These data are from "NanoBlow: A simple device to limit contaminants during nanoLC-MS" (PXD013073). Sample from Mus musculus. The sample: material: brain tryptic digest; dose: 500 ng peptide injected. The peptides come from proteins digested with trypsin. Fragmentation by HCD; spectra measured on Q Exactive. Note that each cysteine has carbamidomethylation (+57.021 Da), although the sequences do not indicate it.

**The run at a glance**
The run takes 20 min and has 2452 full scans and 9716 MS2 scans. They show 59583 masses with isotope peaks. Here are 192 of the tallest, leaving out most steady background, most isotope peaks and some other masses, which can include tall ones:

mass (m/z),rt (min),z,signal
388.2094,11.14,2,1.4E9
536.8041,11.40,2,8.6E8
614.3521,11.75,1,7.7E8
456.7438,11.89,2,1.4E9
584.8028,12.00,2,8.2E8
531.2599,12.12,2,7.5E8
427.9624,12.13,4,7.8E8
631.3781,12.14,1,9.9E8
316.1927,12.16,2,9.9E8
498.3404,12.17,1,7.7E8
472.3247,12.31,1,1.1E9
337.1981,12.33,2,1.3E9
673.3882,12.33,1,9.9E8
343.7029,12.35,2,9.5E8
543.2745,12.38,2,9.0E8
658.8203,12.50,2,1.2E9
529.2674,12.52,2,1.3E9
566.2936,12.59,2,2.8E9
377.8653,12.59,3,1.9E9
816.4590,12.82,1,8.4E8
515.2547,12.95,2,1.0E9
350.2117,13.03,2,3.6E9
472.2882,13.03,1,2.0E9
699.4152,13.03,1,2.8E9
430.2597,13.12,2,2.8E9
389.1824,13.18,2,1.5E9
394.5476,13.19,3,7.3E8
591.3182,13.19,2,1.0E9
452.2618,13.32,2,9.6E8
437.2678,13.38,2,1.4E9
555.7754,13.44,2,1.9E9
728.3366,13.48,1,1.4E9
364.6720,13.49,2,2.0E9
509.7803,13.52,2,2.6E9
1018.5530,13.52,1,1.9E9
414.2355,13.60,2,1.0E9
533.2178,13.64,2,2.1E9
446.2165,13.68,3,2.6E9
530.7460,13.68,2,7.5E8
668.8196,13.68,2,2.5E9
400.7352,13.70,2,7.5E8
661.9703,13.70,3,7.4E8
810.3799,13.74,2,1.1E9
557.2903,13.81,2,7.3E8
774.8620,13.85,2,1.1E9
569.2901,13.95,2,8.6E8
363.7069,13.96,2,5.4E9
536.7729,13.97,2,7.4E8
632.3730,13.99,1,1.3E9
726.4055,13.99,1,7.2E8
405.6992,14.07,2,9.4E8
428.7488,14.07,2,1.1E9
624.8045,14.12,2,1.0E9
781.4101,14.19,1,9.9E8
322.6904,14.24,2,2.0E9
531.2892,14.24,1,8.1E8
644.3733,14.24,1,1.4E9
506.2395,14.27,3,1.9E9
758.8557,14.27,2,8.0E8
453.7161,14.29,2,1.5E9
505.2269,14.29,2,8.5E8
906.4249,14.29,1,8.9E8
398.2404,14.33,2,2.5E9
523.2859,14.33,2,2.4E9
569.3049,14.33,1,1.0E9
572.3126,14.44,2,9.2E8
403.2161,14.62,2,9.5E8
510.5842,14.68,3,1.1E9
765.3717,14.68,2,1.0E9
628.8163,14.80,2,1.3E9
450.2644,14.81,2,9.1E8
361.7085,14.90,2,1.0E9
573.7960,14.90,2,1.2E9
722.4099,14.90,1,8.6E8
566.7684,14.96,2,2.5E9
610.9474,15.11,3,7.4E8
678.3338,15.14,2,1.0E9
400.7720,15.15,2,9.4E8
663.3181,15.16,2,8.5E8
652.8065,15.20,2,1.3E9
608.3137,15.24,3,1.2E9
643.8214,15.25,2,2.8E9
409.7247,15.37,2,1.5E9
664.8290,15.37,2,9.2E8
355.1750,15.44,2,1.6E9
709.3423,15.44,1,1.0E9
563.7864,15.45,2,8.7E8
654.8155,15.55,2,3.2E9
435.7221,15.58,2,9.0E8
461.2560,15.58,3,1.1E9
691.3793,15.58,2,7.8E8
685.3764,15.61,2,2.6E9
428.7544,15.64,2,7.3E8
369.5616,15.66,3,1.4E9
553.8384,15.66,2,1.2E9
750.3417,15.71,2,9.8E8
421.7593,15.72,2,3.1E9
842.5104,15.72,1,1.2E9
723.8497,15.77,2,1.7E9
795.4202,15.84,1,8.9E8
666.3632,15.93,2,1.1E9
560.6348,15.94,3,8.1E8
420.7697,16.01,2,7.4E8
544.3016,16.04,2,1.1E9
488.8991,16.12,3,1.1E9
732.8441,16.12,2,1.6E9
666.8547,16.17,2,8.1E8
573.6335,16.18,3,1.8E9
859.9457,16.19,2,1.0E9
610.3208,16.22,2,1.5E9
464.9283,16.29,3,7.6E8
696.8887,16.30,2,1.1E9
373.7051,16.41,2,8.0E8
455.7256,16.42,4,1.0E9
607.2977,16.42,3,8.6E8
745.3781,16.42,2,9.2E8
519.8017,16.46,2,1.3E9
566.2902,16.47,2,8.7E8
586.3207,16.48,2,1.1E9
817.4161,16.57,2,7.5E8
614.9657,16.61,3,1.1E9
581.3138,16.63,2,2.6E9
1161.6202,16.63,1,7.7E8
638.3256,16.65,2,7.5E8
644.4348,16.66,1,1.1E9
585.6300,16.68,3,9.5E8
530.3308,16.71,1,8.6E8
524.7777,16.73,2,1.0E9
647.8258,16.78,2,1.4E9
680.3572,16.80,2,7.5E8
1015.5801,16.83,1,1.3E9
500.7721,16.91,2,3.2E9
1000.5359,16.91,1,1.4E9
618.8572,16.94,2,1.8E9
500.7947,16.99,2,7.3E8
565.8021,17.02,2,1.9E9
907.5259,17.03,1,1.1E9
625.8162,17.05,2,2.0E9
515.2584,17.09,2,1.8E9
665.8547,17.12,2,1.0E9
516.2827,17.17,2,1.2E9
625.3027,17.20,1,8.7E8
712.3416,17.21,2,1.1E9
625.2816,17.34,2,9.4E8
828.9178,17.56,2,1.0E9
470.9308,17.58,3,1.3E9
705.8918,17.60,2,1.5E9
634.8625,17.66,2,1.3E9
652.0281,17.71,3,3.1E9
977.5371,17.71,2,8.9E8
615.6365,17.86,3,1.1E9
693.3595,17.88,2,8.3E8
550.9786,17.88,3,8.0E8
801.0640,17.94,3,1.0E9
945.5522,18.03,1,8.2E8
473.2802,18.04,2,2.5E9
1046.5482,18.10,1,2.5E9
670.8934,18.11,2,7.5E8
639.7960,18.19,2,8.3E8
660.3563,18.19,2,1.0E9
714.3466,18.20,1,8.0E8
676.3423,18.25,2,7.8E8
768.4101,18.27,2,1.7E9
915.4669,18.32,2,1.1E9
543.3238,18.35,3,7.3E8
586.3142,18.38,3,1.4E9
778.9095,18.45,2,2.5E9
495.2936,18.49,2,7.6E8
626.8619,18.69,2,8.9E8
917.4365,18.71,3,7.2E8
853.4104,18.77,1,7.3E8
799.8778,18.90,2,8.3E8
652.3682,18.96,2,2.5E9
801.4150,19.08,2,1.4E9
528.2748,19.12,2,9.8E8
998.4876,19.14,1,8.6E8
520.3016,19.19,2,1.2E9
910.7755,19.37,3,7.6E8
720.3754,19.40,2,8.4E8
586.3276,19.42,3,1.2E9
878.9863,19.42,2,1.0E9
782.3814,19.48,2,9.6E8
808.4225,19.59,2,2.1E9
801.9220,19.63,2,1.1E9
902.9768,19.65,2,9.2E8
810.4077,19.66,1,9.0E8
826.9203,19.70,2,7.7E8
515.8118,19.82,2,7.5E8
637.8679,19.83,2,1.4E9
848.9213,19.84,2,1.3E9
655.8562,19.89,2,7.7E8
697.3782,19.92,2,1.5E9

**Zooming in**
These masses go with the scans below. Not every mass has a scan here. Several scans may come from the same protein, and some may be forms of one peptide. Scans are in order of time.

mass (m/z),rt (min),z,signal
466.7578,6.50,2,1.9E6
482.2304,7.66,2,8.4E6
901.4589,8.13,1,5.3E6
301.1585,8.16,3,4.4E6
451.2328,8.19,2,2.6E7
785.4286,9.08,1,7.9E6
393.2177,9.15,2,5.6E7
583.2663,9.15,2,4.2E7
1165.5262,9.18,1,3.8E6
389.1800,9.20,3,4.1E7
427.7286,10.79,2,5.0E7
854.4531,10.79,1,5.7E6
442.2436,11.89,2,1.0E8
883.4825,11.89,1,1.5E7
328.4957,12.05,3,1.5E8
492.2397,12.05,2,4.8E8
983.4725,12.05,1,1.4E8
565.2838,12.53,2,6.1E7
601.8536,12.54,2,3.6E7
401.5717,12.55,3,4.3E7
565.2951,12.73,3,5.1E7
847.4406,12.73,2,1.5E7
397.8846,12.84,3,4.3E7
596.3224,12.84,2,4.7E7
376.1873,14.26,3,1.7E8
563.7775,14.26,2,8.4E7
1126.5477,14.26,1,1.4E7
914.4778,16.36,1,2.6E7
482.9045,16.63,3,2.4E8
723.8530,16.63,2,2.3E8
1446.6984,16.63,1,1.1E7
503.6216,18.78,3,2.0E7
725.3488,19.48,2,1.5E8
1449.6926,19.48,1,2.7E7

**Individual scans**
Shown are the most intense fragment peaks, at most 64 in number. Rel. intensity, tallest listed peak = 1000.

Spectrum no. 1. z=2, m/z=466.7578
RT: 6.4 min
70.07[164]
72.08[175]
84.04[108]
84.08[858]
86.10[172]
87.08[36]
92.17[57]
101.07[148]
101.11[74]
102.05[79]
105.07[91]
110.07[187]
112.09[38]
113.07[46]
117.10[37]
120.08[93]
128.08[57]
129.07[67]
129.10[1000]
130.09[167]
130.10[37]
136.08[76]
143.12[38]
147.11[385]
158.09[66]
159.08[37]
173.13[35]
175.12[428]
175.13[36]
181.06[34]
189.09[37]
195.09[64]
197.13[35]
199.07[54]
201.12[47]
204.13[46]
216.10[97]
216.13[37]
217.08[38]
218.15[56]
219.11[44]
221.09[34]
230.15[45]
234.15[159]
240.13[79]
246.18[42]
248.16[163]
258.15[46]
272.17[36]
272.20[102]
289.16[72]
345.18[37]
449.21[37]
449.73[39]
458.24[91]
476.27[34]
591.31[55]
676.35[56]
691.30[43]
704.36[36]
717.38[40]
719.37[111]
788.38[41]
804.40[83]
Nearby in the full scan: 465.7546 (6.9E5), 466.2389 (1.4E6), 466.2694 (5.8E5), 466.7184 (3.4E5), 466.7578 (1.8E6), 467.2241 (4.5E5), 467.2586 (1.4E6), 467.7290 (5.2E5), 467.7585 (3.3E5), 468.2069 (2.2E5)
Candidate: KQAEIESK, probability 99%
Source protein: Paralemmin-1 (Palm, Q9Z0P4)
Ion assignments: 129.10: y(1)-H2O, 84.08: immonium K-NH3, 147.11: y(1), 86.10: immonium L/I, 130.09: y(1)-NH3, 234.15: y(2), 101.07: immonium Q, 84.04: immonium E-H2O, 458.24: precursor-NH3 2+, 804.40: y(7), 102.05: immonium E, 240.13: b(2)-NH3, 101.11: a(1), 676.35: y(6), 216.13: y(2)-H2O, 345.18: y(3)-H2O, 476.27: y(4)

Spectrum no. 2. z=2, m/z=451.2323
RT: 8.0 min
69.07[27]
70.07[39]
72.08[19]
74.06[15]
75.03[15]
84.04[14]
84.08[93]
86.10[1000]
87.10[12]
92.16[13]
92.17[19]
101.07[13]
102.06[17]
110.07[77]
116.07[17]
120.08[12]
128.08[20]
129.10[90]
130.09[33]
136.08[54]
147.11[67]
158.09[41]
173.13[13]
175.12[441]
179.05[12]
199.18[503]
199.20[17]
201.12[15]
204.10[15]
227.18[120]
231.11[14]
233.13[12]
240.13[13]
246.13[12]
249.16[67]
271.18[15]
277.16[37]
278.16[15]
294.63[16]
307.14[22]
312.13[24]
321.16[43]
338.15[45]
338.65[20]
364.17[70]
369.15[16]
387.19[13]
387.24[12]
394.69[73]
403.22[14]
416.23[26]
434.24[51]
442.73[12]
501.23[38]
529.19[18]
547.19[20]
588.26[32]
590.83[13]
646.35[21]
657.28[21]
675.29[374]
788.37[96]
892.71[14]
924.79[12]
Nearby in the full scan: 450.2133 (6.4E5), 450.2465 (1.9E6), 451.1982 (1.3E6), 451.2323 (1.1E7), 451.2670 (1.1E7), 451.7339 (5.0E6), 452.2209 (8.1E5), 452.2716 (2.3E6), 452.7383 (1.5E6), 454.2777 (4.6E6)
Candidate: IISSHGCK, probability 99%
Source protein: Sodium/potassium-transporting ATPase subunit alpha-2 (Atp1a2, Q6PIE5)
Ion assignments: 86.10: immonium L/I, 199.18: a(2), 675.29: y(6), 227.18: b(2), 788.37: y(7), 84.08: immonium K-NH3, 129.10: y(1)-H2O, 110.07: immonium H, 394.69: y(7) 2+, 364.17: y(3), 147.11: y(1), 338.15: y(6) 2+, 501.23: y(4), 130.09: y(1)-NH3, 588.26: y(5), 312.13: internal SSH, 307.14: y(2), 657.28: y(6)-H2O, 369.15: internal SSHG, 294.63: y(5) 2+, 201.12: internal IS, 173.13: internal IS-CO

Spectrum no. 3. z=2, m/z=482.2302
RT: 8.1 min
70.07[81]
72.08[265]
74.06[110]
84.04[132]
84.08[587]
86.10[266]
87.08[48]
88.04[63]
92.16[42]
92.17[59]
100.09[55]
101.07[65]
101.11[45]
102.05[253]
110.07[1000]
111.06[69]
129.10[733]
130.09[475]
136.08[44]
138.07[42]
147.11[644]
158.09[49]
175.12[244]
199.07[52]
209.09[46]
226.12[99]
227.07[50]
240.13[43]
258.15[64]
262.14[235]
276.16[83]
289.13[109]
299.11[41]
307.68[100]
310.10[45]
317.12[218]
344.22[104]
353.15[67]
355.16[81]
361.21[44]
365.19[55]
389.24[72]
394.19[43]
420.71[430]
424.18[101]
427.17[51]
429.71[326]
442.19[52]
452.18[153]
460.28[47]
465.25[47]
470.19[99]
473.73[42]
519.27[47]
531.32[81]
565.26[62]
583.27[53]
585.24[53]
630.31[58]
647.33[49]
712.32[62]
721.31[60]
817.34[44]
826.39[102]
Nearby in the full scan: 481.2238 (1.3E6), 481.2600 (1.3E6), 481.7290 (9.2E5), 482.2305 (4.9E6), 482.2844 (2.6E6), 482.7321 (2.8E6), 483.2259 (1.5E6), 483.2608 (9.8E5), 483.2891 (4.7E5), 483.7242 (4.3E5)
Candidate: H(ox)YQGTVDK, probability 45%
Source protein: Syntaxin-binding protein 1 (Stxbp1, O08599), if the peptide is right
Ion assignments: 110.07: immonium H, 129.10: y(1)-H2O, 147.11: y(1), 84.08: immonium K-NH3, 130.09: y(1)-NH3, 72.08: immonium V, 262.14: y(2), 317.12: b(2), 84.04: immonium Q-NH3, 74.06: immonium T, 289.13: a(2), 101.07: immonium Q, 258.15: internal GTV, 88.04: immonium D, 630.31: y(6)-NH3, 585.24: b(5)-H2O, 427.17: b(3)-H2O, 647.33: y(6), 519.27: y(5), 101.11: immonium K, 136.08: immonium Y, 817.34: b(7), 361.21: y(3), 240.13: internal GTV-H2O, 299.11: b(2)-H2O

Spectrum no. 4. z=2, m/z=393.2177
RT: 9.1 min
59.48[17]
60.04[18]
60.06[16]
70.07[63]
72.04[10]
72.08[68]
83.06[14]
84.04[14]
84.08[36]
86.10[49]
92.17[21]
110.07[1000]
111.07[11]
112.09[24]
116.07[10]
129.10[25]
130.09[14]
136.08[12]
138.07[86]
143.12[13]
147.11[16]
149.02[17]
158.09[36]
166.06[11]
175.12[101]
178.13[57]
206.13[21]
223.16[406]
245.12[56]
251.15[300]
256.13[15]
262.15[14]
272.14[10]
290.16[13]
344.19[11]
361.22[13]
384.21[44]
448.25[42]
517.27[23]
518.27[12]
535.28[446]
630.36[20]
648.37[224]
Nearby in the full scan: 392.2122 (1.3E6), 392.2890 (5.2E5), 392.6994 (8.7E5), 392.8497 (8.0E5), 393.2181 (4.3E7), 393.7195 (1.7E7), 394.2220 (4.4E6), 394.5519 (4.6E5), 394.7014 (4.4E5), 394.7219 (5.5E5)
Candidate: HLSSVSR, probability 99%
Source protein: Cytochrome b-c1 complex subunit 1, mitochondrial (Uqcrc1, Q9CZ13)
Ion assignments: 110.07: immonium H, 535.28: y(5), 223.16: a(2), 251.15: b(2), 648.37: y(6), 175.12: y(1), 72.08: immonium V, 245.12: y(2)-NH3, 86.10: immonium L/I, 384.21: precursor-H2O 2+, 448.25: y(4), 158.09: y(1)-NH3, 112.09: immonium R-NH3, 517.27: y(5)-H2O, 630.36: y(6)-H2O, 60.04: immonium S, 262.15: y(2), 361.22: y(3), 344.19: y(3)-NH3

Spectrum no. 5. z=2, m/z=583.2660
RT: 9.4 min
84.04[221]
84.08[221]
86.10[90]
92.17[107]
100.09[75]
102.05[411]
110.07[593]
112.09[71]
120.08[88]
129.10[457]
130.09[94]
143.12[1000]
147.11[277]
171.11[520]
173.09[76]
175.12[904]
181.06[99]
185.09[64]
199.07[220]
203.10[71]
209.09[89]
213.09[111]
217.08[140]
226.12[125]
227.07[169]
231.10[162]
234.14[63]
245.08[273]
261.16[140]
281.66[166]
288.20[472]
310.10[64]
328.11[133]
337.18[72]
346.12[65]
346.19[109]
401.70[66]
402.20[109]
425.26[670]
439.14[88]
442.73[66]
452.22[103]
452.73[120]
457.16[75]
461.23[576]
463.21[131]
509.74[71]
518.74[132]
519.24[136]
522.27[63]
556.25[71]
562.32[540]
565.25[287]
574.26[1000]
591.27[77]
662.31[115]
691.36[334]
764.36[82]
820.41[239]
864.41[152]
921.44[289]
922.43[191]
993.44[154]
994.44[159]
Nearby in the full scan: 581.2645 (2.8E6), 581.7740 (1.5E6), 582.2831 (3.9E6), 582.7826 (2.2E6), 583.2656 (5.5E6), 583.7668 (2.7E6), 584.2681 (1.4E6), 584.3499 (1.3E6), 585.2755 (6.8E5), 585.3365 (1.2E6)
Candidate: EDTEEHHLR, probability 99%
Source protein: Heterogeneous nuclear ribonucleoproteins A2/B1 (Hnrnpa2b1, O88569) (or a close relative)
Ion assignments: 574.26: precursor-H2O 2+, 175.12: y(1), 425.26: y(3), 110.07: immonium H, 461.23: y(7) 2+, 562.32: y(4), 288.20: y(2), 102.05: a(1), 691.36: y(5), 245.08: b(2), 820.41: y(6), 84.04: immonium E-H2O, 227.07: b(2)-H2O, 281.66: y(4) 2+, 231.10: internal TE, 217.08: a(2), 519.24: y(8) 2+ iso1, 328.11: b(3)-H2O, 518.74: y(8) 2+, 213.09: internal TE-H2O, 346.19: y(5) 2+, 452.22: y(7)-H2O 2+, 86.10: immonium L/I, 457.16: b(4)-H2O, 337.18: y(5)-H2O 2+, 112.09: immonium R-NH3, 203.10: internal TE-CO, 509.74: y(8)-H2O 2+, 401.70: y(6)-H2O 2+, 346.12: b(3)
Probable co-eluting peptide: AVETTAQSDNK, charge 2, m/z 582.28; its peaks: 147.11: y(1), 171.11: b(2), 261.16: y(2), 463.21: y(4), 591.27: y(5), 662.31: y(6), 864.41: y(8)

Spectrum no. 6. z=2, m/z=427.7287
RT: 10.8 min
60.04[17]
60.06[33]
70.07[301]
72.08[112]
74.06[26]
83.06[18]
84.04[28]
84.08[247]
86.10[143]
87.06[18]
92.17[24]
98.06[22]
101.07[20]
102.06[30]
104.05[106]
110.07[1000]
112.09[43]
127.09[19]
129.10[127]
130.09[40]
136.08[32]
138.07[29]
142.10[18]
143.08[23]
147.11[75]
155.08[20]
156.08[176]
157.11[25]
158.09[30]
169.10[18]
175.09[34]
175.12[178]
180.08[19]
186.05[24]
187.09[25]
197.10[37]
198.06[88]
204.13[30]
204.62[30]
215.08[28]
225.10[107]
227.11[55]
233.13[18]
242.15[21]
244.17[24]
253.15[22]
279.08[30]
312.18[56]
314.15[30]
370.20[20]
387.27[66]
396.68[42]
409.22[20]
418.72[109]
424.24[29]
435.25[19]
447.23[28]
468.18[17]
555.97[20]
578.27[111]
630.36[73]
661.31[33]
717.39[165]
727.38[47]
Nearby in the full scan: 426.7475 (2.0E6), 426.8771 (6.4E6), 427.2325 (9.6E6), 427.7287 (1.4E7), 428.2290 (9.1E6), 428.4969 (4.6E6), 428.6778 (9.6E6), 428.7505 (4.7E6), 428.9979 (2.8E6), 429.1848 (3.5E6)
Candidate: HSQDVLR, probability 90%
Source protein: Calcium-dependent secretion activator 1 (Cadps, Q80TJ1)
Ion assignments: 110.07: immonium H, 175.12: y(1), 717.39: y(6), 86.10: immonium L/I, 72.08: immonium V, 418.72: precursor-H2O 2+, 225.10: b(2), 630.36: y(5), 387.27: y(3), 112.09: immonium R-NH3, 197.10: a(2), 158.09: y(1)-NH3, 84.04: immonium Q-NH3, 157.11: y(1)-H2O, 101.07: immonium Q, 60.04: immonium S, 468.18: b(4)

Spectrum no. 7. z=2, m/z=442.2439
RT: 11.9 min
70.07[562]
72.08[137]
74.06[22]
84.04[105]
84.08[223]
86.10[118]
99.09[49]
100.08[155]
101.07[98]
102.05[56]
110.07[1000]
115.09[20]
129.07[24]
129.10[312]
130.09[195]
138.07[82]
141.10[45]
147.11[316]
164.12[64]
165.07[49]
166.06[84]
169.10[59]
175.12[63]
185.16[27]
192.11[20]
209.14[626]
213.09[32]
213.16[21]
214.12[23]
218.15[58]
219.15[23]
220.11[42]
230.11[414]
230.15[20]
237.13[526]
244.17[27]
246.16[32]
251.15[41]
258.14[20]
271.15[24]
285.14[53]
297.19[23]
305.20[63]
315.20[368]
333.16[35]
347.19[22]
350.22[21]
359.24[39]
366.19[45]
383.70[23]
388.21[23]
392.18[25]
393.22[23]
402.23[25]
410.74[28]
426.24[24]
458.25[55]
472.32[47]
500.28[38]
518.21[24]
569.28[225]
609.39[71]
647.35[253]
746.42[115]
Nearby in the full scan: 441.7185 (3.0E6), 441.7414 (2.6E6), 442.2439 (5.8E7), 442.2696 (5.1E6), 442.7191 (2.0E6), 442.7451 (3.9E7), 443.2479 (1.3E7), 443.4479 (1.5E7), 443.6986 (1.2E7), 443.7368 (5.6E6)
Candidate: HVFGQPAK, probability 99%
Source protein: Coronin-1A (Coro1a, O89053)
Ion assignments: 110.07: immonium H, 209.14: a(2), 70.07: immonium P, 237.13: b(2), 315.20: y(3), 147.11: y(1), 129.10: y(1)-H2O, 647.35: y(6), 569.28: b(5), 84.08: immonium K-NH3, 130.09: y(1)-NH3, 72.08: immonium V, 746.42: y(7), 84.04: immonium Q-NH3, 101.07: immonium Q, 169.10: internal PA, 218.15: y(2), 285.14: b(5) 2+, 366.19: b(3)-H2O, 141.10: internal PA-CO, 500.28: y(5), 333.16: internal FGQ, 426.24: y(4)-NH3, 297.19: y(3)-H2O

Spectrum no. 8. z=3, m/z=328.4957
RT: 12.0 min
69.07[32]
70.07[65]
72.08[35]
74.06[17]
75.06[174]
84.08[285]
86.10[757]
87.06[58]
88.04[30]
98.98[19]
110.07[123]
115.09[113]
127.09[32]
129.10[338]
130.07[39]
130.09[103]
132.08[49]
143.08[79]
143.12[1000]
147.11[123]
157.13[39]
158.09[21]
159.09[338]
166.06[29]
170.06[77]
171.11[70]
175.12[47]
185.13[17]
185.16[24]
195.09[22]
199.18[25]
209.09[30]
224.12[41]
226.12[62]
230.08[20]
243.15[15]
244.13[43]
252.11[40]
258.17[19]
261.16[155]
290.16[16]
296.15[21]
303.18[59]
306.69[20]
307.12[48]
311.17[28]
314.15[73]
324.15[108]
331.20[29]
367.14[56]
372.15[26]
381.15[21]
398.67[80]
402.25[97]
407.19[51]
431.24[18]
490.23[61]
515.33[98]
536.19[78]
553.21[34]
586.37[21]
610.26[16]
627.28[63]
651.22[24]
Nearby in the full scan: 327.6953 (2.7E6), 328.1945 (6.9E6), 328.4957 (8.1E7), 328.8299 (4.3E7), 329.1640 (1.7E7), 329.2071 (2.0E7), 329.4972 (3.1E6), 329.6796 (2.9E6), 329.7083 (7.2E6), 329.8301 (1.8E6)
Candidate: GIWHNDNK, probability 99%
Source protein: Creatine kinase B-type (Ckb, Q04447) (or a close relative)
Ion assignments: 143.12: a(2), 86.10: immonium L/I, 159.09: immonium W, 129.10: y(1)-H2O, 84.08: immonium K-NH3, 261.16: y(2), 147.11: y(1), 110.07: immonium H, 324.15: internal WH, 130.09: y(1)-NH3, 398.67: y(6)-NH3 2+, 314.15: y(5) 2+, 171.11: b(2), 627.28: y(5), 490.23: y(4), 87.06: immonium N, 367.14: internal HND, 407.19: y(6) 2+, 244.13: y(2)-NH3, 252.11: internal HN, 553.21: internal WHND, 88.04: immonium D, 296.15: internal WH-CO, 230.08: internal ND, 74.06: y(1) 2+, 610.26: y(5)-NH3, 243.15: y(2)-H2O

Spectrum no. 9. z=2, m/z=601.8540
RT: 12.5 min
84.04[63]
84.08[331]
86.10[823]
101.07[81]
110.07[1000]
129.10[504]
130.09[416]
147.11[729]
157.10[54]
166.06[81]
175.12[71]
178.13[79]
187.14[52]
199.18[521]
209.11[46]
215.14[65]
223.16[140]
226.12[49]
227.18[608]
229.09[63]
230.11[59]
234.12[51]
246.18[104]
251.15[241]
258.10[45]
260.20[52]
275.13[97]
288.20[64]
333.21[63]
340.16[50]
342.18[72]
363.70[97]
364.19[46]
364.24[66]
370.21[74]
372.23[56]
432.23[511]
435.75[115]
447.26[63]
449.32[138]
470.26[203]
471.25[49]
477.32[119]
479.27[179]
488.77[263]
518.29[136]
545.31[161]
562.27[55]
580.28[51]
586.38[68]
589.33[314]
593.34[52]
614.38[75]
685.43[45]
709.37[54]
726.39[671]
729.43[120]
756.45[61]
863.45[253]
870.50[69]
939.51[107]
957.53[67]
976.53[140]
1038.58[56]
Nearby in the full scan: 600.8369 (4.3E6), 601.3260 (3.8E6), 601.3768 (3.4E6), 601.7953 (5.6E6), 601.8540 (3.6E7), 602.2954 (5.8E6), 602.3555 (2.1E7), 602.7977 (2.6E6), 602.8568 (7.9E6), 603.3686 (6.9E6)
Candidate: ILLHHAANSVK, probability 99%
Source protein: Succinate-semialdehyde dehydrogenase, mitochondrial (Aldh5a1, Q8BWF0)
Ion assignments: 110.07: immonium H, 86.10: immonium L/I, 147.11: y(1), 726.39: y(7), 227.18: b(2), 199.18: a(2), 432.23: y(8) 2+, 129.10: y(1)-H2O, 130.09: y(1)-NH3, 84.08: immonium K-NH3, 589.33: y(6), 488.77: y(9) 2+, 863.45: y(8), 251.15: internal LH, 470.26: b(9)-H2O 2+, 479.27: b(9) 2+, 545.31: y(10) 2+, 976.53: y(9), 223.16: internal LH-CO, 449.32: a(4), 518.29: y(5), 477.32: b(4), 435.75: b(8) 2+, 939.51: b(9)-H2O, 246.18: y(2), 363.70: y(7) 2+, 275.13: internal HH, 614.38: b(5), 870.50: b(8), 586.38: a(5), 957.53: b(9), 447.26: y(4), 333.21: y(3), 756.45: b(7), 1038.58: b(10)-H2O, 709.37: y(7)-NH3, 593.34: precursor-NH3 2+, 209.11: internal HA

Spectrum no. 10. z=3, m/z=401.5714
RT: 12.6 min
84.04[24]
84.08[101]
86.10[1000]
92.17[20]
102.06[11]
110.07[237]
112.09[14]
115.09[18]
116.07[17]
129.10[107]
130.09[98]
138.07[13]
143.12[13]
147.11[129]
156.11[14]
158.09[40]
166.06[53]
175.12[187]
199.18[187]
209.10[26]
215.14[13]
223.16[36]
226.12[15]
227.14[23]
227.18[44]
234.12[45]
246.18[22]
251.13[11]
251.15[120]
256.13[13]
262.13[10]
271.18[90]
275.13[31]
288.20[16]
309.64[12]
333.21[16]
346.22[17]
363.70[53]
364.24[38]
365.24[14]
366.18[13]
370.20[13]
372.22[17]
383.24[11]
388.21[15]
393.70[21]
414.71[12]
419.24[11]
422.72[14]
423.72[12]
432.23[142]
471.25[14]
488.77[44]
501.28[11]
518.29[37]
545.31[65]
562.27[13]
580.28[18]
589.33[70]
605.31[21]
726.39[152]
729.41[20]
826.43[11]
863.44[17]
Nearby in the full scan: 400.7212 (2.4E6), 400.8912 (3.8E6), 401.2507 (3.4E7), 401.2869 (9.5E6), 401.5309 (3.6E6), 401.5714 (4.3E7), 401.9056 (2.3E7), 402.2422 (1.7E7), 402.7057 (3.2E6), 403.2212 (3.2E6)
The same neutral mass as scan 9, at another charge and at about the same time. Recurring here: scan 9's y(5), y(6), y(7), y(7) 2+, y(8), y(8) 2+, y(9) 2+ and y(10) 2+.
Candidate: ILLHHAANSVK, probability 99%
Source protein: Succinate-semialdehyde dehydrogenase, mitochondrial (Aldh5a1, Q8BWF0)
Ion assignments: 86.10: immonium L/I, 110.07: immonium H, 199.18: a(2), 726.39: y(7), 432.23: y(8) 2+, 147.11: y(1), 251.15: internal LH, 129.10: y(1)-H2O, 84.08: immonium K-NH3, 130.09: y(1)-NH3, 589.33: y(6), 545.31: y(10) 2+, 363.70: y(7) 2+, 488.77: y(9) 2+, 227.18: b(2), 364.24: internal LLH, 518.29: y(5), 223.16: internal LH-CO, 275.13: internal HH, 209.10: internal HA, 246.18: y(2), 863.44: y(8), 333.21: y(3), 388.21: internal LHH, 423.72: y(8)-NH3 2+

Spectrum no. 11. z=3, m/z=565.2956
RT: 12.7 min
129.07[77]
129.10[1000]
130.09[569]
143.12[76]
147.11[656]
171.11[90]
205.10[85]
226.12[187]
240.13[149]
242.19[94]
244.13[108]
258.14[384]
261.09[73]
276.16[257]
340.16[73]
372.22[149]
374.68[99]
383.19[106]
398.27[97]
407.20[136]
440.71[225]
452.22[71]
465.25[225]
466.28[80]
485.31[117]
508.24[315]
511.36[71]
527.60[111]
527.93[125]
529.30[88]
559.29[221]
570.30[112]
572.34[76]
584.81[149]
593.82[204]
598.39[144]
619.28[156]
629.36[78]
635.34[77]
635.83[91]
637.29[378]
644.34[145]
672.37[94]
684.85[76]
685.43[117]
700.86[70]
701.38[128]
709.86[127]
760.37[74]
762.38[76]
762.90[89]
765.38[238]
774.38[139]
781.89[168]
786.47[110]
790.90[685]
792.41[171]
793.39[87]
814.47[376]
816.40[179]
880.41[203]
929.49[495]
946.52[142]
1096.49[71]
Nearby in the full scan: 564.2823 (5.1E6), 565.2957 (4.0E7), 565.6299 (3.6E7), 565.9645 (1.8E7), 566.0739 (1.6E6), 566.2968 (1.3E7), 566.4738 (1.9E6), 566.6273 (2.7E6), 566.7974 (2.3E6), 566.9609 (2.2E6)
Candidate: LGGK(me3)LSSEDKETMEK, probability 85%
Source protein: Endoplasmic reticulum chaperone BiP (Hspa5, P20029)
Ion assignments: 129.10: y(1)-H2O, 790.90: y(14) 2+, 147.11: y(1), 130.09: y(1)-NH3, 929.49: b(9), 258.14: y(2)-H2O, 637.29: y(5), 814.47: b(8), 508.24: y(4), 276.16: y(2), 765.38: y(6), 440.71: y(7) 2+, 465.25: b(9) 2+, 559.29: precursor-H2O 3+, 593.82: b(11) 2+, 880.41: y(7), 781.89: y(14)-H2O 2+, 619.28: y(5)-H2O, 584.81: b(11)-H2O 2+, 644.34: b(12) 2+, 598.39: b(6), 774.38: b(14) 2+, 407.20: y(3), 709.86: b(13) 2+, 527.93: y(14) 3+ iso1, 685.43: b(7), 527.60: y(14) 3+, 786.47: a(8), 244.13: internal DK, 383.19: y(6) 2+, 374.68: y(6)-NH3 2+, 398.27: b(4), 635.83: b(12)-NH3 2+, 171.11: b(2), 529.30: b(10) 2+, 635.34: b(12)-H2O 2+, 762.38: y(13) 2+, 143.12: a(2), 261.09: internal ME, 511.36: b(5), 1096.49: y(9), 700.86: b(13)-H2O 2+

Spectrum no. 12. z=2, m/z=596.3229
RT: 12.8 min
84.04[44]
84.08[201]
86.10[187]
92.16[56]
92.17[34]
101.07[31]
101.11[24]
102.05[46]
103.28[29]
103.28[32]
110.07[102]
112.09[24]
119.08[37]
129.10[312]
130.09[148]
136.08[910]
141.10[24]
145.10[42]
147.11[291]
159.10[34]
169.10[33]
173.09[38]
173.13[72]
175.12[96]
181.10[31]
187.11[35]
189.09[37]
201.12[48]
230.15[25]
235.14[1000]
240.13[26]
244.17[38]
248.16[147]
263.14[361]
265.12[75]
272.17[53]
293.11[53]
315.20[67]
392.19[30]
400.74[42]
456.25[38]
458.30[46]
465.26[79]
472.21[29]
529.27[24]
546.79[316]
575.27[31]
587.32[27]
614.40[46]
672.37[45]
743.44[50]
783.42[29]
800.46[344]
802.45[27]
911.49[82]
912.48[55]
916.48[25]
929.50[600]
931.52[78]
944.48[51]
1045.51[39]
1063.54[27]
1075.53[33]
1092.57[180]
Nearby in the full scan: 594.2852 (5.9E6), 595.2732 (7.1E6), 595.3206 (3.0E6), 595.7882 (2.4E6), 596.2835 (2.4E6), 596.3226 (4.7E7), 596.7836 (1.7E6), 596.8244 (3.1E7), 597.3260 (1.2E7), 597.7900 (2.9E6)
Candidate: VYEGERPLTK, probability 99%
Source protein: Endoplasmic reticulum chaperone BiP (Hspa5, P20029)
Ion assignments: 235.14: a(2), 136.08: immonium Y, 929.50: y(8), 263.14: b(2), 800.46: y(7), 546.79: y(9) 2+, 129.10: y(1)-H2O, 147.11: y(1), 84.08: immonium K-NH3, 86.10: immonium L/I, 1092.57: y(9), 130.09: y(1)-NH3, 248.16: y(2), 911.49: y(8)-H2O, 465.26: y(8) 2+, 265.12: internal YE-CO, 912.48: y(8)-NH3, 293.11: internal YE, 944.48: b(8), 743.44: y(6), 614.40: y(5), 102.05: immonium E, 458.30: y(4), 84.04: immonium E-H2O, 400.74: y(7) 2+, 456.25: y(8)-H2O 2+, 1075.53: y(9)-NH3, 392.19: b(3), 472.21: internal EGER, 587.32: precursor-H2O 2+, 230.15: y(2)-H2O, 916.48: a(8), 112.09: immonium R-NH3, 101.11: immonium K

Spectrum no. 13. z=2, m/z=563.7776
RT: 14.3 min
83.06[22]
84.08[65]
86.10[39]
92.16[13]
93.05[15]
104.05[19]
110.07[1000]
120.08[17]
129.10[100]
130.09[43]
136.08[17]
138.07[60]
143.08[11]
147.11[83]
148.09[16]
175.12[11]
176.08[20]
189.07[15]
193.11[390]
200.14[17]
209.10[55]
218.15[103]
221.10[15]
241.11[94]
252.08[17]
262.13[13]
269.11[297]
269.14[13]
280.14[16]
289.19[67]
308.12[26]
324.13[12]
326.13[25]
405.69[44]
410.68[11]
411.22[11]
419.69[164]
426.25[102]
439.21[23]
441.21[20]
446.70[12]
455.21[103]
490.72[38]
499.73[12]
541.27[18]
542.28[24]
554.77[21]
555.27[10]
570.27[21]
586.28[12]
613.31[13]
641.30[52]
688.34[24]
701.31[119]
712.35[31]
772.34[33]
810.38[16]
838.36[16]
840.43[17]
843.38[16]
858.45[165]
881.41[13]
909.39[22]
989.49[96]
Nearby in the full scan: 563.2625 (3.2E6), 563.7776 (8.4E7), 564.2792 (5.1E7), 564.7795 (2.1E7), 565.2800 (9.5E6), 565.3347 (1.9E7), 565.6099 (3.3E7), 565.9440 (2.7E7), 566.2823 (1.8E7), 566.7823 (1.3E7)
Candidate: HMGLFDHAAK, probability 99%
Source protein: Isocitrate dehydrogenase [NAD] subunit alpha, mitochondrial (Idh3a, Q9D6R2)
Ion assignments: 110.07: immonium H, 269.11: b(2), 858.45: y(8), 419.69: b(7) 2+, 701.31: b(6), 218.15: y(2), 455.21: b(8) 2+, 426.25: y(4), 129.10: y(1)-H2O, 989.49: y(9), 241.11: a(2), 147.11: y(1), 289.19: y(3), 84.08: immonium K-NH3, 209.10: internal HA, 130.09: y(1)-NH3, 86.10: immonium L/I, 490.72: b(9) 2+, 308.12: b(3)-H2O, 326.13: b(3), 688.34: y(6), 439.21: b(4), 554.77: precursor-H2O 2+, 104.05: immonium M, 541.27: y(5), 200.14: y(2)-H2O, 120.08: immonium F, 840.43: y(8)-H2O, 838.36: b(7), 280.14: internal HAA, 810.38: a(7), 189.07: internal MG, 586.28: b(5), 324.13: internal DHA, 143.08: internal AA, 410.68: b(7)-H2O 2+, 555.27: precursor-NH3 2+

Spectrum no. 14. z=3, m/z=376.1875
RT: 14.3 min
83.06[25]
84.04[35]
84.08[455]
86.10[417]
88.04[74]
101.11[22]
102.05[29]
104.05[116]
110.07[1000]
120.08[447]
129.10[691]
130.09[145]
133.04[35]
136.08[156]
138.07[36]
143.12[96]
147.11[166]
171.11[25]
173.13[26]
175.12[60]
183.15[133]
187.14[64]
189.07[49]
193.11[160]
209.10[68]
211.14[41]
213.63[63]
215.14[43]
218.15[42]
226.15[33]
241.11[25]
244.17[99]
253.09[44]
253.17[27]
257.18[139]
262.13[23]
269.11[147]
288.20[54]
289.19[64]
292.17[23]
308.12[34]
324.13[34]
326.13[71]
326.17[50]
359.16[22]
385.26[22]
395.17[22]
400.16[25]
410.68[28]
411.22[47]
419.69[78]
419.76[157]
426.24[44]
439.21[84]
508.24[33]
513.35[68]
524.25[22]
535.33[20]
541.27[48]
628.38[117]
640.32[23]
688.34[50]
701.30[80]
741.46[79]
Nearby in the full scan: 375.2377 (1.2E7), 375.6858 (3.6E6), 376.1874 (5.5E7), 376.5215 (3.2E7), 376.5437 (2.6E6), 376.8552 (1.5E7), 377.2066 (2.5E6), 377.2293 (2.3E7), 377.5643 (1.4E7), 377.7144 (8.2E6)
Same neutral mass as scan 13, in a different charge state and at about the same time. The peaks in common include scan 13's b(6), b(7) 2+, y(1), y(2), y(3), y(4), y(5) and y(6).
Candidate: HMGLFDHAAK, probability 99%
Source protein: Isocitrate dehydrogenase [NAD] subunit alpha, mitochondrial (Idh3a, Q9D6R2)
Ion assignments: 110.07: immonium H, 129.10: y(1)-H2O, 84.08: immonium K-NH3, 120.08: immonium F, 86.10: immonium L/I, 147.11: y(1), 269.11: b(2), 130.09: y(1)-NH3, 104.05: immonium M, 143.12: internal GL-CO, 439.21: b(4), 701.30: b(6), 419.69: b(7) 2+, 88.04: immonium D, 326.13: b(3), 209.10: internal HA, 289.19: y(3), 213.63: y(4) 2+, 688.34: y(6), 189.07: internal MG, 541.27: y(5), 411.22: a(4), 253.09: internal DH, 426.24: y(4), 218.15: y(2), 308.12: b(3)-H2O, 324.13: internal DHA, 410.68: b(7)-H2O 2+, 171.11: internal GL, 241.11: a(2), 400.16: internal FDH, 395.17: internal DHAA, 101.11: immonium K, 524.25: y(5)-NH3

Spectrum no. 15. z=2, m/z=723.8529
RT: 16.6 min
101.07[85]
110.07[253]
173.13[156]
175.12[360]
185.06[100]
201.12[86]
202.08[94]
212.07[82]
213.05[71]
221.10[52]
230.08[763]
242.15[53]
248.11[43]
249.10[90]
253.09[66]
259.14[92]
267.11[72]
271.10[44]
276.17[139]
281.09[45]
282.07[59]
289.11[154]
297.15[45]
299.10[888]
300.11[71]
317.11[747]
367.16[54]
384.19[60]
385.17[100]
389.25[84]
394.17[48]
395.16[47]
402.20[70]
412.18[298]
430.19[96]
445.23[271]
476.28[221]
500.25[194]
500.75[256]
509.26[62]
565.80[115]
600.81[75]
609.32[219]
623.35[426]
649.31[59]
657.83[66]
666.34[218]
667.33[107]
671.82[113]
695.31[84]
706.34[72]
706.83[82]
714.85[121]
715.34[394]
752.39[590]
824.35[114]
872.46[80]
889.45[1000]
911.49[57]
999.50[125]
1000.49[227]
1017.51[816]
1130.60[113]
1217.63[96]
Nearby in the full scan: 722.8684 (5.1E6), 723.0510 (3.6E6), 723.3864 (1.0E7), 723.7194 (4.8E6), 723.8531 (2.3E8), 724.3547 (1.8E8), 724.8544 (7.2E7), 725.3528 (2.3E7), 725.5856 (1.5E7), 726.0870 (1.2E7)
Candidate: DNSIQHEFSLTR, probability 99%
Source protein: Thy-1 membrane glycoprotein (Thy1, P01831)
Ion assignments: 889.45: y(7), 299.10: b(3)-H2O, 1017.51: y(8), 230.08: b(2), 317.11: b(3), 752.39: y(6), 623.35: y(5), 715.34: precursor-NH3 2+, 175.12: y(1), 412.18: b(4)-H2O, 445.23: y(7) 2+, 500.75: y(8)-NH3 2+, 110.07: immonium H, 1000.49: y(8)-NH3, 476.28: y(4), 609.32: y(10) 2+, 666.34: y(11) 2+, 500.25: y(8)-H2O 2+, 173.13: internal SI-CO, 289.11: a(3), 276.17: y(2), 999.50: y(8)-H2O, 714.85: precursor-H2O 2+, 565.80: y(9) 2+, 824.35: b(7), 1130.60: y(9), 1217.63: y(10), 430.19: b(4), 202.08: a(2), 259.14: y(2)-NH3, 249.10: internal HE-H2O, 201.12: internal SI, 101.07: immonium Q, 695.31: b(6), 389.25: y(3), 212.07: b(2)-H2O, 267.11: internal HE, 213.05: b(2)-NH3, 402.20: a(4), 657.83: y(11)-NH3 2+, 509.26: y(8) 2+, 242.15: internal IQ

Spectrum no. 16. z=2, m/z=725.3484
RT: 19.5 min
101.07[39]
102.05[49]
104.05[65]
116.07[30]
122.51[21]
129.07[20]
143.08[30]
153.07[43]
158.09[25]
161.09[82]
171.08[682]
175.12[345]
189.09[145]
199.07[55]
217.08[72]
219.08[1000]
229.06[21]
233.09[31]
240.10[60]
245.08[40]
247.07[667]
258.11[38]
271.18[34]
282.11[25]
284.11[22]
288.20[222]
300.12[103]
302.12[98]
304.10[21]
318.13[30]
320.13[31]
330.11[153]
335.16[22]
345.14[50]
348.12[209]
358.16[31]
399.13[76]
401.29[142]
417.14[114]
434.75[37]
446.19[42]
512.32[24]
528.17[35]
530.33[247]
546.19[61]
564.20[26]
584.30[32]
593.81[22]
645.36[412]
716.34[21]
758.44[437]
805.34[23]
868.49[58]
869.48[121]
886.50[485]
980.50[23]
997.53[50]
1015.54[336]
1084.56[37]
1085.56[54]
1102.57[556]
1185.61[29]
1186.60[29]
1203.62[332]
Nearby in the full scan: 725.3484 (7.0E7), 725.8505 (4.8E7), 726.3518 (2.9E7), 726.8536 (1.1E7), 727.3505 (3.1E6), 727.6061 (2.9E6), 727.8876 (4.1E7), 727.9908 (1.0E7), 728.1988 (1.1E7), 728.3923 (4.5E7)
Candidate: DMTSEQLDEILR, probability 99%
Source protein: Sodium/potassium-transporting ATPase subunit alpha-2 (Atp1a2, Q6PIE5)
Ion assignments: 219.08: a(2), 171.08: internal TS-H2O, 247.07: b(2), 1102.57: y(9), 886.50: y(7), 758.44: y(6), 645.36: y(5), 175.12: y(1), 1015.54: y(8), 1203.62: y(10), 530.33: y(4), 288.20: y(2), 348.12: b(3), 330.11: b(3)-H2O, 189.09: internal TS, 401.29: y(3), 869.48: y(7)-NH3, 417.14: b(4)-H2O, 300.12: internal TSE-H2O, 161.09: internal TS-CO, 217.08: internal SE, 104.05: immonium M, 546.19: b(5)-H2O, 240.10: internal EQ-H2O, 868.49: y(7)-H2O, 199.07: internal SE-H2O, 997.53: y(8)-H2O, 345.14: internal SEQ, 102.05: immonium E, 446.19: internal TSEQ, 245.08: internal DE, 101.07: immonium Q, 258.11: internal EQ, 434.75: y(7)-H2O 2+, 1084.56: y(9)-H2O, 271.18: y(2)-NH3, 358.16: internal LDE, 320.13: a(3), 233.09: internal MT, 318.13: internal TSE, 1186.60: y(10)-NH3, 1185.61: y(10)-H2O, 564.20: b(5), 158.09: y(1)-NH3, 512.32: y(4)-H2O, 805.34: b(7), 229.06: b(2)-H2O, 716.34: precursor-H2O 2+

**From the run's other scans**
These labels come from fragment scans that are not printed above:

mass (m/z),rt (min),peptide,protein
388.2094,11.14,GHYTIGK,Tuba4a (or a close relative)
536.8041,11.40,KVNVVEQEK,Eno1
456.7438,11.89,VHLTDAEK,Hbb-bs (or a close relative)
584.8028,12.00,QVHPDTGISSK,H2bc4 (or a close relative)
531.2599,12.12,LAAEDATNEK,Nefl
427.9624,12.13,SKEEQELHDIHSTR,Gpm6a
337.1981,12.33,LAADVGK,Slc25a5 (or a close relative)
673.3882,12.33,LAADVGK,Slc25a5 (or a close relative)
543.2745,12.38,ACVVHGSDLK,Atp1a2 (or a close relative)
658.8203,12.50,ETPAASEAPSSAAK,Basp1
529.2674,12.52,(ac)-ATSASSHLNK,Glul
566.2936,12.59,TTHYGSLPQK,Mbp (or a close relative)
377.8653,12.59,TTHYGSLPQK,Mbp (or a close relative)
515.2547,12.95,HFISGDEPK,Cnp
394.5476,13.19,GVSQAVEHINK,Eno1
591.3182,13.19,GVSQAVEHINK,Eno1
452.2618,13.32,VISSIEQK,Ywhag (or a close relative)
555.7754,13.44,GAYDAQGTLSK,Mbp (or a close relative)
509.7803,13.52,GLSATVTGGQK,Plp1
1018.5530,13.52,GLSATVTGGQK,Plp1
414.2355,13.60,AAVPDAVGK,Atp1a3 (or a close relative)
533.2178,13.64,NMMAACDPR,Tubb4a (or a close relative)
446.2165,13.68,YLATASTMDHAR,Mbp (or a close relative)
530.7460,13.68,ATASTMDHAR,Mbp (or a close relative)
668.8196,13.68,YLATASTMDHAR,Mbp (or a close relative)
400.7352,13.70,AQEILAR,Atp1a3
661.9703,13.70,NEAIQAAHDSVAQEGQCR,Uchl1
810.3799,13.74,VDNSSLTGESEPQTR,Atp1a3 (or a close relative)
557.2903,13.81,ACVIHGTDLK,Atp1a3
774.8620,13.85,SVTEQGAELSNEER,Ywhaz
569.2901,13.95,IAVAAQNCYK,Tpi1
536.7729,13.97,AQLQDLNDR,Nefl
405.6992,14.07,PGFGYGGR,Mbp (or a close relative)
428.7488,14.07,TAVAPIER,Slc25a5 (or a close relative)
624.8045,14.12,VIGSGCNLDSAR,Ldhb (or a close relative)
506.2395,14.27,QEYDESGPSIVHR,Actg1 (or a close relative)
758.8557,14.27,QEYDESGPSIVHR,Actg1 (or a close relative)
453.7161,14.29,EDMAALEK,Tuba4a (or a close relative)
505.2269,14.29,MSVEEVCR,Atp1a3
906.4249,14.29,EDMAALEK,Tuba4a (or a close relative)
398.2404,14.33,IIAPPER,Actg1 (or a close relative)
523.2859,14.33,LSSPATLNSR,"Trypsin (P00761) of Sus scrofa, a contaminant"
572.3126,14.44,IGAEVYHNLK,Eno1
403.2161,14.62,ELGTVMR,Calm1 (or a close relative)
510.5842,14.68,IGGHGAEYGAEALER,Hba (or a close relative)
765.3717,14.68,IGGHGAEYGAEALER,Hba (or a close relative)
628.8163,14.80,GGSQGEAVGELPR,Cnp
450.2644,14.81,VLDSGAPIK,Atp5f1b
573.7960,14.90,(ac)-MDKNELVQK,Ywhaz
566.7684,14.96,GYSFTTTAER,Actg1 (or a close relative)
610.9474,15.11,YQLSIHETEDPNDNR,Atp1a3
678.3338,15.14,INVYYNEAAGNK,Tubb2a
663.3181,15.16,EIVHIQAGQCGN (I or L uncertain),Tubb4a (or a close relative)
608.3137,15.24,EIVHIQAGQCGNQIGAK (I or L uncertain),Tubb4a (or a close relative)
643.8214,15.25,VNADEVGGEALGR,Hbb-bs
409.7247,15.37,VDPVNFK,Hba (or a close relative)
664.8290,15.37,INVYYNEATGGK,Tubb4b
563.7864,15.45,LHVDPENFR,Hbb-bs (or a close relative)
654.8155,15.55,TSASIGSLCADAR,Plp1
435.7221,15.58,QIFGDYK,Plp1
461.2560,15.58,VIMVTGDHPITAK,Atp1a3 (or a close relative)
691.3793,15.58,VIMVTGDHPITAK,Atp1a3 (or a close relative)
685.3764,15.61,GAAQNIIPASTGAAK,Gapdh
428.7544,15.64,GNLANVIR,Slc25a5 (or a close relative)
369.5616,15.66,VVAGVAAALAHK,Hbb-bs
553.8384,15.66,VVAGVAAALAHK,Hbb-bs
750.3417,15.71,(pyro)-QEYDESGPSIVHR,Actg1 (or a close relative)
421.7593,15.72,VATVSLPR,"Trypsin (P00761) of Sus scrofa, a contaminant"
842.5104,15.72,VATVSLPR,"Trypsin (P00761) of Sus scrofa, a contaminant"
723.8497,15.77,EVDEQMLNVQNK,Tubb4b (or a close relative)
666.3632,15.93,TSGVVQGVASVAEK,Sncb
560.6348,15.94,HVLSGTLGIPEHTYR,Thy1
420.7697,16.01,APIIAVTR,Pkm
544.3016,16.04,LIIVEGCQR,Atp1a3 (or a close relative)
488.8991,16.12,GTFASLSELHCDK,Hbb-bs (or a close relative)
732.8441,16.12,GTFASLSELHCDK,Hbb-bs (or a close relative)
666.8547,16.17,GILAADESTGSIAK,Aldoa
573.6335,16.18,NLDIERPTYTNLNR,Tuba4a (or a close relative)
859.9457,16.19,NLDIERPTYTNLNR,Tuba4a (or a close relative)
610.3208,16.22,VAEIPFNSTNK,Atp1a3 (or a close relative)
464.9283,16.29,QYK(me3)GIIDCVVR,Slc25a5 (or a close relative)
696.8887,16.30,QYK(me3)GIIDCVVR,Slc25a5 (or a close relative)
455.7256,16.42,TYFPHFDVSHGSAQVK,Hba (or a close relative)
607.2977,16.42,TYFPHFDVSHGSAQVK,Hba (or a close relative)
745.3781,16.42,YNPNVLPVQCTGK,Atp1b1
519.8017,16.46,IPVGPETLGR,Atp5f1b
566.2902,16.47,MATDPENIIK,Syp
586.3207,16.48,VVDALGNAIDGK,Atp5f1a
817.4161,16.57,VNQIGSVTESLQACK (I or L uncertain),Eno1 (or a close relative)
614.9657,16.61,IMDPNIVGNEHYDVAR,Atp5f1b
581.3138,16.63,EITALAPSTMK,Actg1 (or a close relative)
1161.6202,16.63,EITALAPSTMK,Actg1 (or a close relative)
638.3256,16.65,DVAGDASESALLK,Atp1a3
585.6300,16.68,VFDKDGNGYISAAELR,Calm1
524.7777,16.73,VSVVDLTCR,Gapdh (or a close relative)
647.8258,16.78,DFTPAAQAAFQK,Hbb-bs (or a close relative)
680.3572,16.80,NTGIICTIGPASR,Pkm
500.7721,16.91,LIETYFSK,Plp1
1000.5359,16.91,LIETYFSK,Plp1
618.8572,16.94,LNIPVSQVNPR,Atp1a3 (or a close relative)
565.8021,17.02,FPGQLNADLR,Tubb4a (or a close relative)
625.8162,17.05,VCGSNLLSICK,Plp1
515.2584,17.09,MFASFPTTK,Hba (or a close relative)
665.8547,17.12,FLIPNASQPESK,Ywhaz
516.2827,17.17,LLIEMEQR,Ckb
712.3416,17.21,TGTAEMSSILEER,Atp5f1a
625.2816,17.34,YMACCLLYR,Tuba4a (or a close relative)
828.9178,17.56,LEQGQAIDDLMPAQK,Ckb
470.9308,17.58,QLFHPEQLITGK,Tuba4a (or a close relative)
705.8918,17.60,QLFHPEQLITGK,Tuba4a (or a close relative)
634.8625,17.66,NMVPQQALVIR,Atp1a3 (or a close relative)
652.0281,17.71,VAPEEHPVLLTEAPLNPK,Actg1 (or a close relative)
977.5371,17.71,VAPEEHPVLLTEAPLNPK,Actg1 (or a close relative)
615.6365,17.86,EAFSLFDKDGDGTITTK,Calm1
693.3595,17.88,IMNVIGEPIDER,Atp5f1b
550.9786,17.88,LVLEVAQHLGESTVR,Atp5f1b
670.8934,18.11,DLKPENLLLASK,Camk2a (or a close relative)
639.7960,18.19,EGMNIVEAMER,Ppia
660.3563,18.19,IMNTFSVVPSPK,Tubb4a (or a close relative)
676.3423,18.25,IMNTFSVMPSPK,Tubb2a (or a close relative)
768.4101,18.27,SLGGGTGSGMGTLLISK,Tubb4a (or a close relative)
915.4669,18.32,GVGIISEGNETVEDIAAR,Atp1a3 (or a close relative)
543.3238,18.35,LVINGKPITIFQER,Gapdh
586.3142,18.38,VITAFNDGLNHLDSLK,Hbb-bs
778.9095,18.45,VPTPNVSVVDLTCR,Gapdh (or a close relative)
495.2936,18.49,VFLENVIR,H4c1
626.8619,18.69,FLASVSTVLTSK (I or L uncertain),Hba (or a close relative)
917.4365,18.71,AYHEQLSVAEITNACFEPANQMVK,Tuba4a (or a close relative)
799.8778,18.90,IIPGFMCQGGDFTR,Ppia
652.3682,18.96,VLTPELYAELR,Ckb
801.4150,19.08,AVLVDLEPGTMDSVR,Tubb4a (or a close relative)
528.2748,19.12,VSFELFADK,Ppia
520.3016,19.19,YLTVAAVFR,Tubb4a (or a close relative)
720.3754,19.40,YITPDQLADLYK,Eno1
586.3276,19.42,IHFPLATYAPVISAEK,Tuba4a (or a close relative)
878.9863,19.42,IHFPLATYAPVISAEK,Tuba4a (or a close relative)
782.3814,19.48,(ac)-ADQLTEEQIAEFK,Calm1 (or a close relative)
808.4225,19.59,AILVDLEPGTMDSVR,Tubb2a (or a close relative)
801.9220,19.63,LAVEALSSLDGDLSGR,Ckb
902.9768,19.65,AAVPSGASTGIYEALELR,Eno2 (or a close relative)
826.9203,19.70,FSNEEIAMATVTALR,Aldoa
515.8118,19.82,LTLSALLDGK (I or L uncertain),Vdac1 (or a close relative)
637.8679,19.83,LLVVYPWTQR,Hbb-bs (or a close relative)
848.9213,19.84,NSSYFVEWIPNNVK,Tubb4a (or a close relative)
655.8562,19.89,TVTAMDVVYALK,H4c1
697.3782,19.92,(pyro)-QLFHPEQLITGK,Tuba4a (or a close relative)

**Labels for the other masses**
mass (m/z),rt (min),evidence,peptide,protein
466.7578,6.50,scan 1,KQAEIESK,Palm
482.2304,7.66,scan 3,H(ox)YQGTVDK (only a guess),"Stxbp1, if the peptide is right"
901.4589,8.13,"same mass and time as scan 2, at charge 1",IISSHGCK,Atp1a2
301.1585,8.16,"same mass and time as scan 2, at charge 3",IISSHGCK,Atp1a2
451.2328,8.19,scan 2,IISSHGCK,Atp1a2
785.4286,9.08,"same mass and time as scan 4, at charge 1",HLSSVSR,Uqcrc1
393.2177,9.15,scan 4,HLSSVSR,Uqcrc1
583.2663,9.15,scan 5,EDTEEHHLR,Hnrnpa2b1 (or a close relative)
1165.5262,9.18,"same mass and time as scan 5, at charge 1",EDTEEHHLR,Hnrnpa2b1 (or a close relative)
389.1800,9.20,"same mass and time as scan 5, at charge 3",EDTEEHHLR,Hnrnpa2b1 (or a close relative)
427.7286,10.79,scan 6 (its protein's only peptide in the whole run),HSQDVLR,Cadps (rests on one peptide)
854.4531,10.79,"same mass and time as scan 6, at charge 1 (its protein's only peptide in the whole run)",HSQDVLR,Cadps (rests on one peptide)
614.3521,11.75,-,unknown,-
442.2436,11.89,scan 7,HVFGQPAK,Coro1a
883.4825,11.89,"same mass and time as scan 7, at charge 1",HVFGQPAK,Coro1a
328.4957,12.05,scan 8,GIWHNDNK,Ckb (or a close relative)
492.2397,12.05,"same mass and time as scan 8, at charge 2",GIWHNDNK,Ckb (or a close relative)
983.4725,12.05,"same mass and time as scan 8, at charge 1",GIWHNDNK,Ckb (or a close relative)
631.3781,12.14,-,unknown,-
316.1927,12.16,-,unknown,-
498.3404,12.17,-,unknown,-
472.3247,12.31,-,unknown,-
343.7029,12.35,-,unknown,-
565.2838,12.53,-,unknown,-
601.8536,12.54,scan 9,ILLHHAANSVK,Aldh5a1
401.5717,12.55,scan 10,ILLHHAANSVK,Aldh5a1
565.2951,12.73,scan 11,LGGK(me3)LSSEDKETMEK,Hspa5
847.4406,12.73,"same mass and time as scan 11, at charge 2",LGGK(me3)LSSEDKETMEK,Hspa5
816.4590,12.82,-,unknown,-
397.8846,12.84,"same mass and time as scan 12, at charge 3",VYEGERPLTK,Hspa5
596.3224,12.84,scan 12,VYEGERPLTK,Hspa5
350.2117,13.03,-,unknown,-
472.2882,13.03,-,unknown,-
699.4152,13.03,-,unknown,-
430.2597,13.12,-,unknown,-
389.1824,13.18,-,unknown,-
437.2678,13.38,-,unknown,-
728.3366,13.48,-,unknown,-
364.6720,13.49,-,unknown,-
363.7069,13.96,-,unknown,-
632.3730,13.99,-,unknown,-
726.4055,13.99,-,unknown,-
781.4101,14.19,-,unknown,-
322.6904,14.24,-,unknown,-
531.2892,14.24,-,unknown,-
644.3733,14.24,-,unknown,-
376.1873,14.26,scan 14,HMGLFDHAAK,Idh3a
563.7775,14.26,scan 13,HMGLFDHAAK,Idh3a
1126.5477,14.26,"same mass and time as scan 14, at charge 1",HMGLFDHAAK,Idh3a
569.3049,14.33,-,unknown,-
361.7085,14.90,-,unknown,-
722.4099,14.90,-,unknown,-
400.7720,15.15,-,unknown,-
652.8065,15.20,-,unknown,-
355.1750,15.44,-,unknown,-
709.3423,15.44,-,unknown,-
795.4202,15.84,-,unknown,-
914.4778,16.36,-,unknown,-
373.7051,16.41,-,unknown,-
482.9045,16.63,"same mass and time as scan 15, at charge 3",DNSIQHEFSLTR,Thy1
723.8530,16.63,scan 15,DNSIQHEFSLTR,Thy1
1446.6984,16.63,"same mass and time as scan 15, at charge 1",DNSIQHEFSLTR,Thy1
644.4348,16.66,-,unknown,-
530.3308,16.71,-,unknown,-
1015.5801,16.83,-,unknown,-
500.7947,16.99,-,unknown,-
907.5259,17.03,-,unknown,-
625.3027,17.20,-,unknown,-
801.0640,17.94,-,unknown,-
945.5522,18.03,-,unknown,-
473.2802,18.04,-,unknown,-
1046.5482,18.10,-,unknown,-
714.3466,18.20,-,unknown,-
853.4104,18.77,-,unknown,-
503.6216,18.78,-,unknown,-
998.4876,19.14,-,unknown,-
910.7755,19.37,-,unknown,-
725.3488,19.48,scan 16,DMTSEQLDEILR,Atp1a2
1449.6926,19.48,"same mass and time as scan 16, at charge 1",DMTSEQLDEILR,Atp1a2
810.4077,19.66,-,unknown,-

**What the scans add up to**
- Scans 2 and 16: 2 peptides of Sodium/potassium-transporting ATPase subunit alpha-2 (Atp1a2, Q6PIE5). These scans cover residues 203-210 and 669-680 of its 1020 residues.
- Scans 11 and 12: 2 peptides of Endoplasmic reticulum chaperone BiP (Hspa5, P20029). These scans cover residues 466-475 and 583-597 of its 655 residues.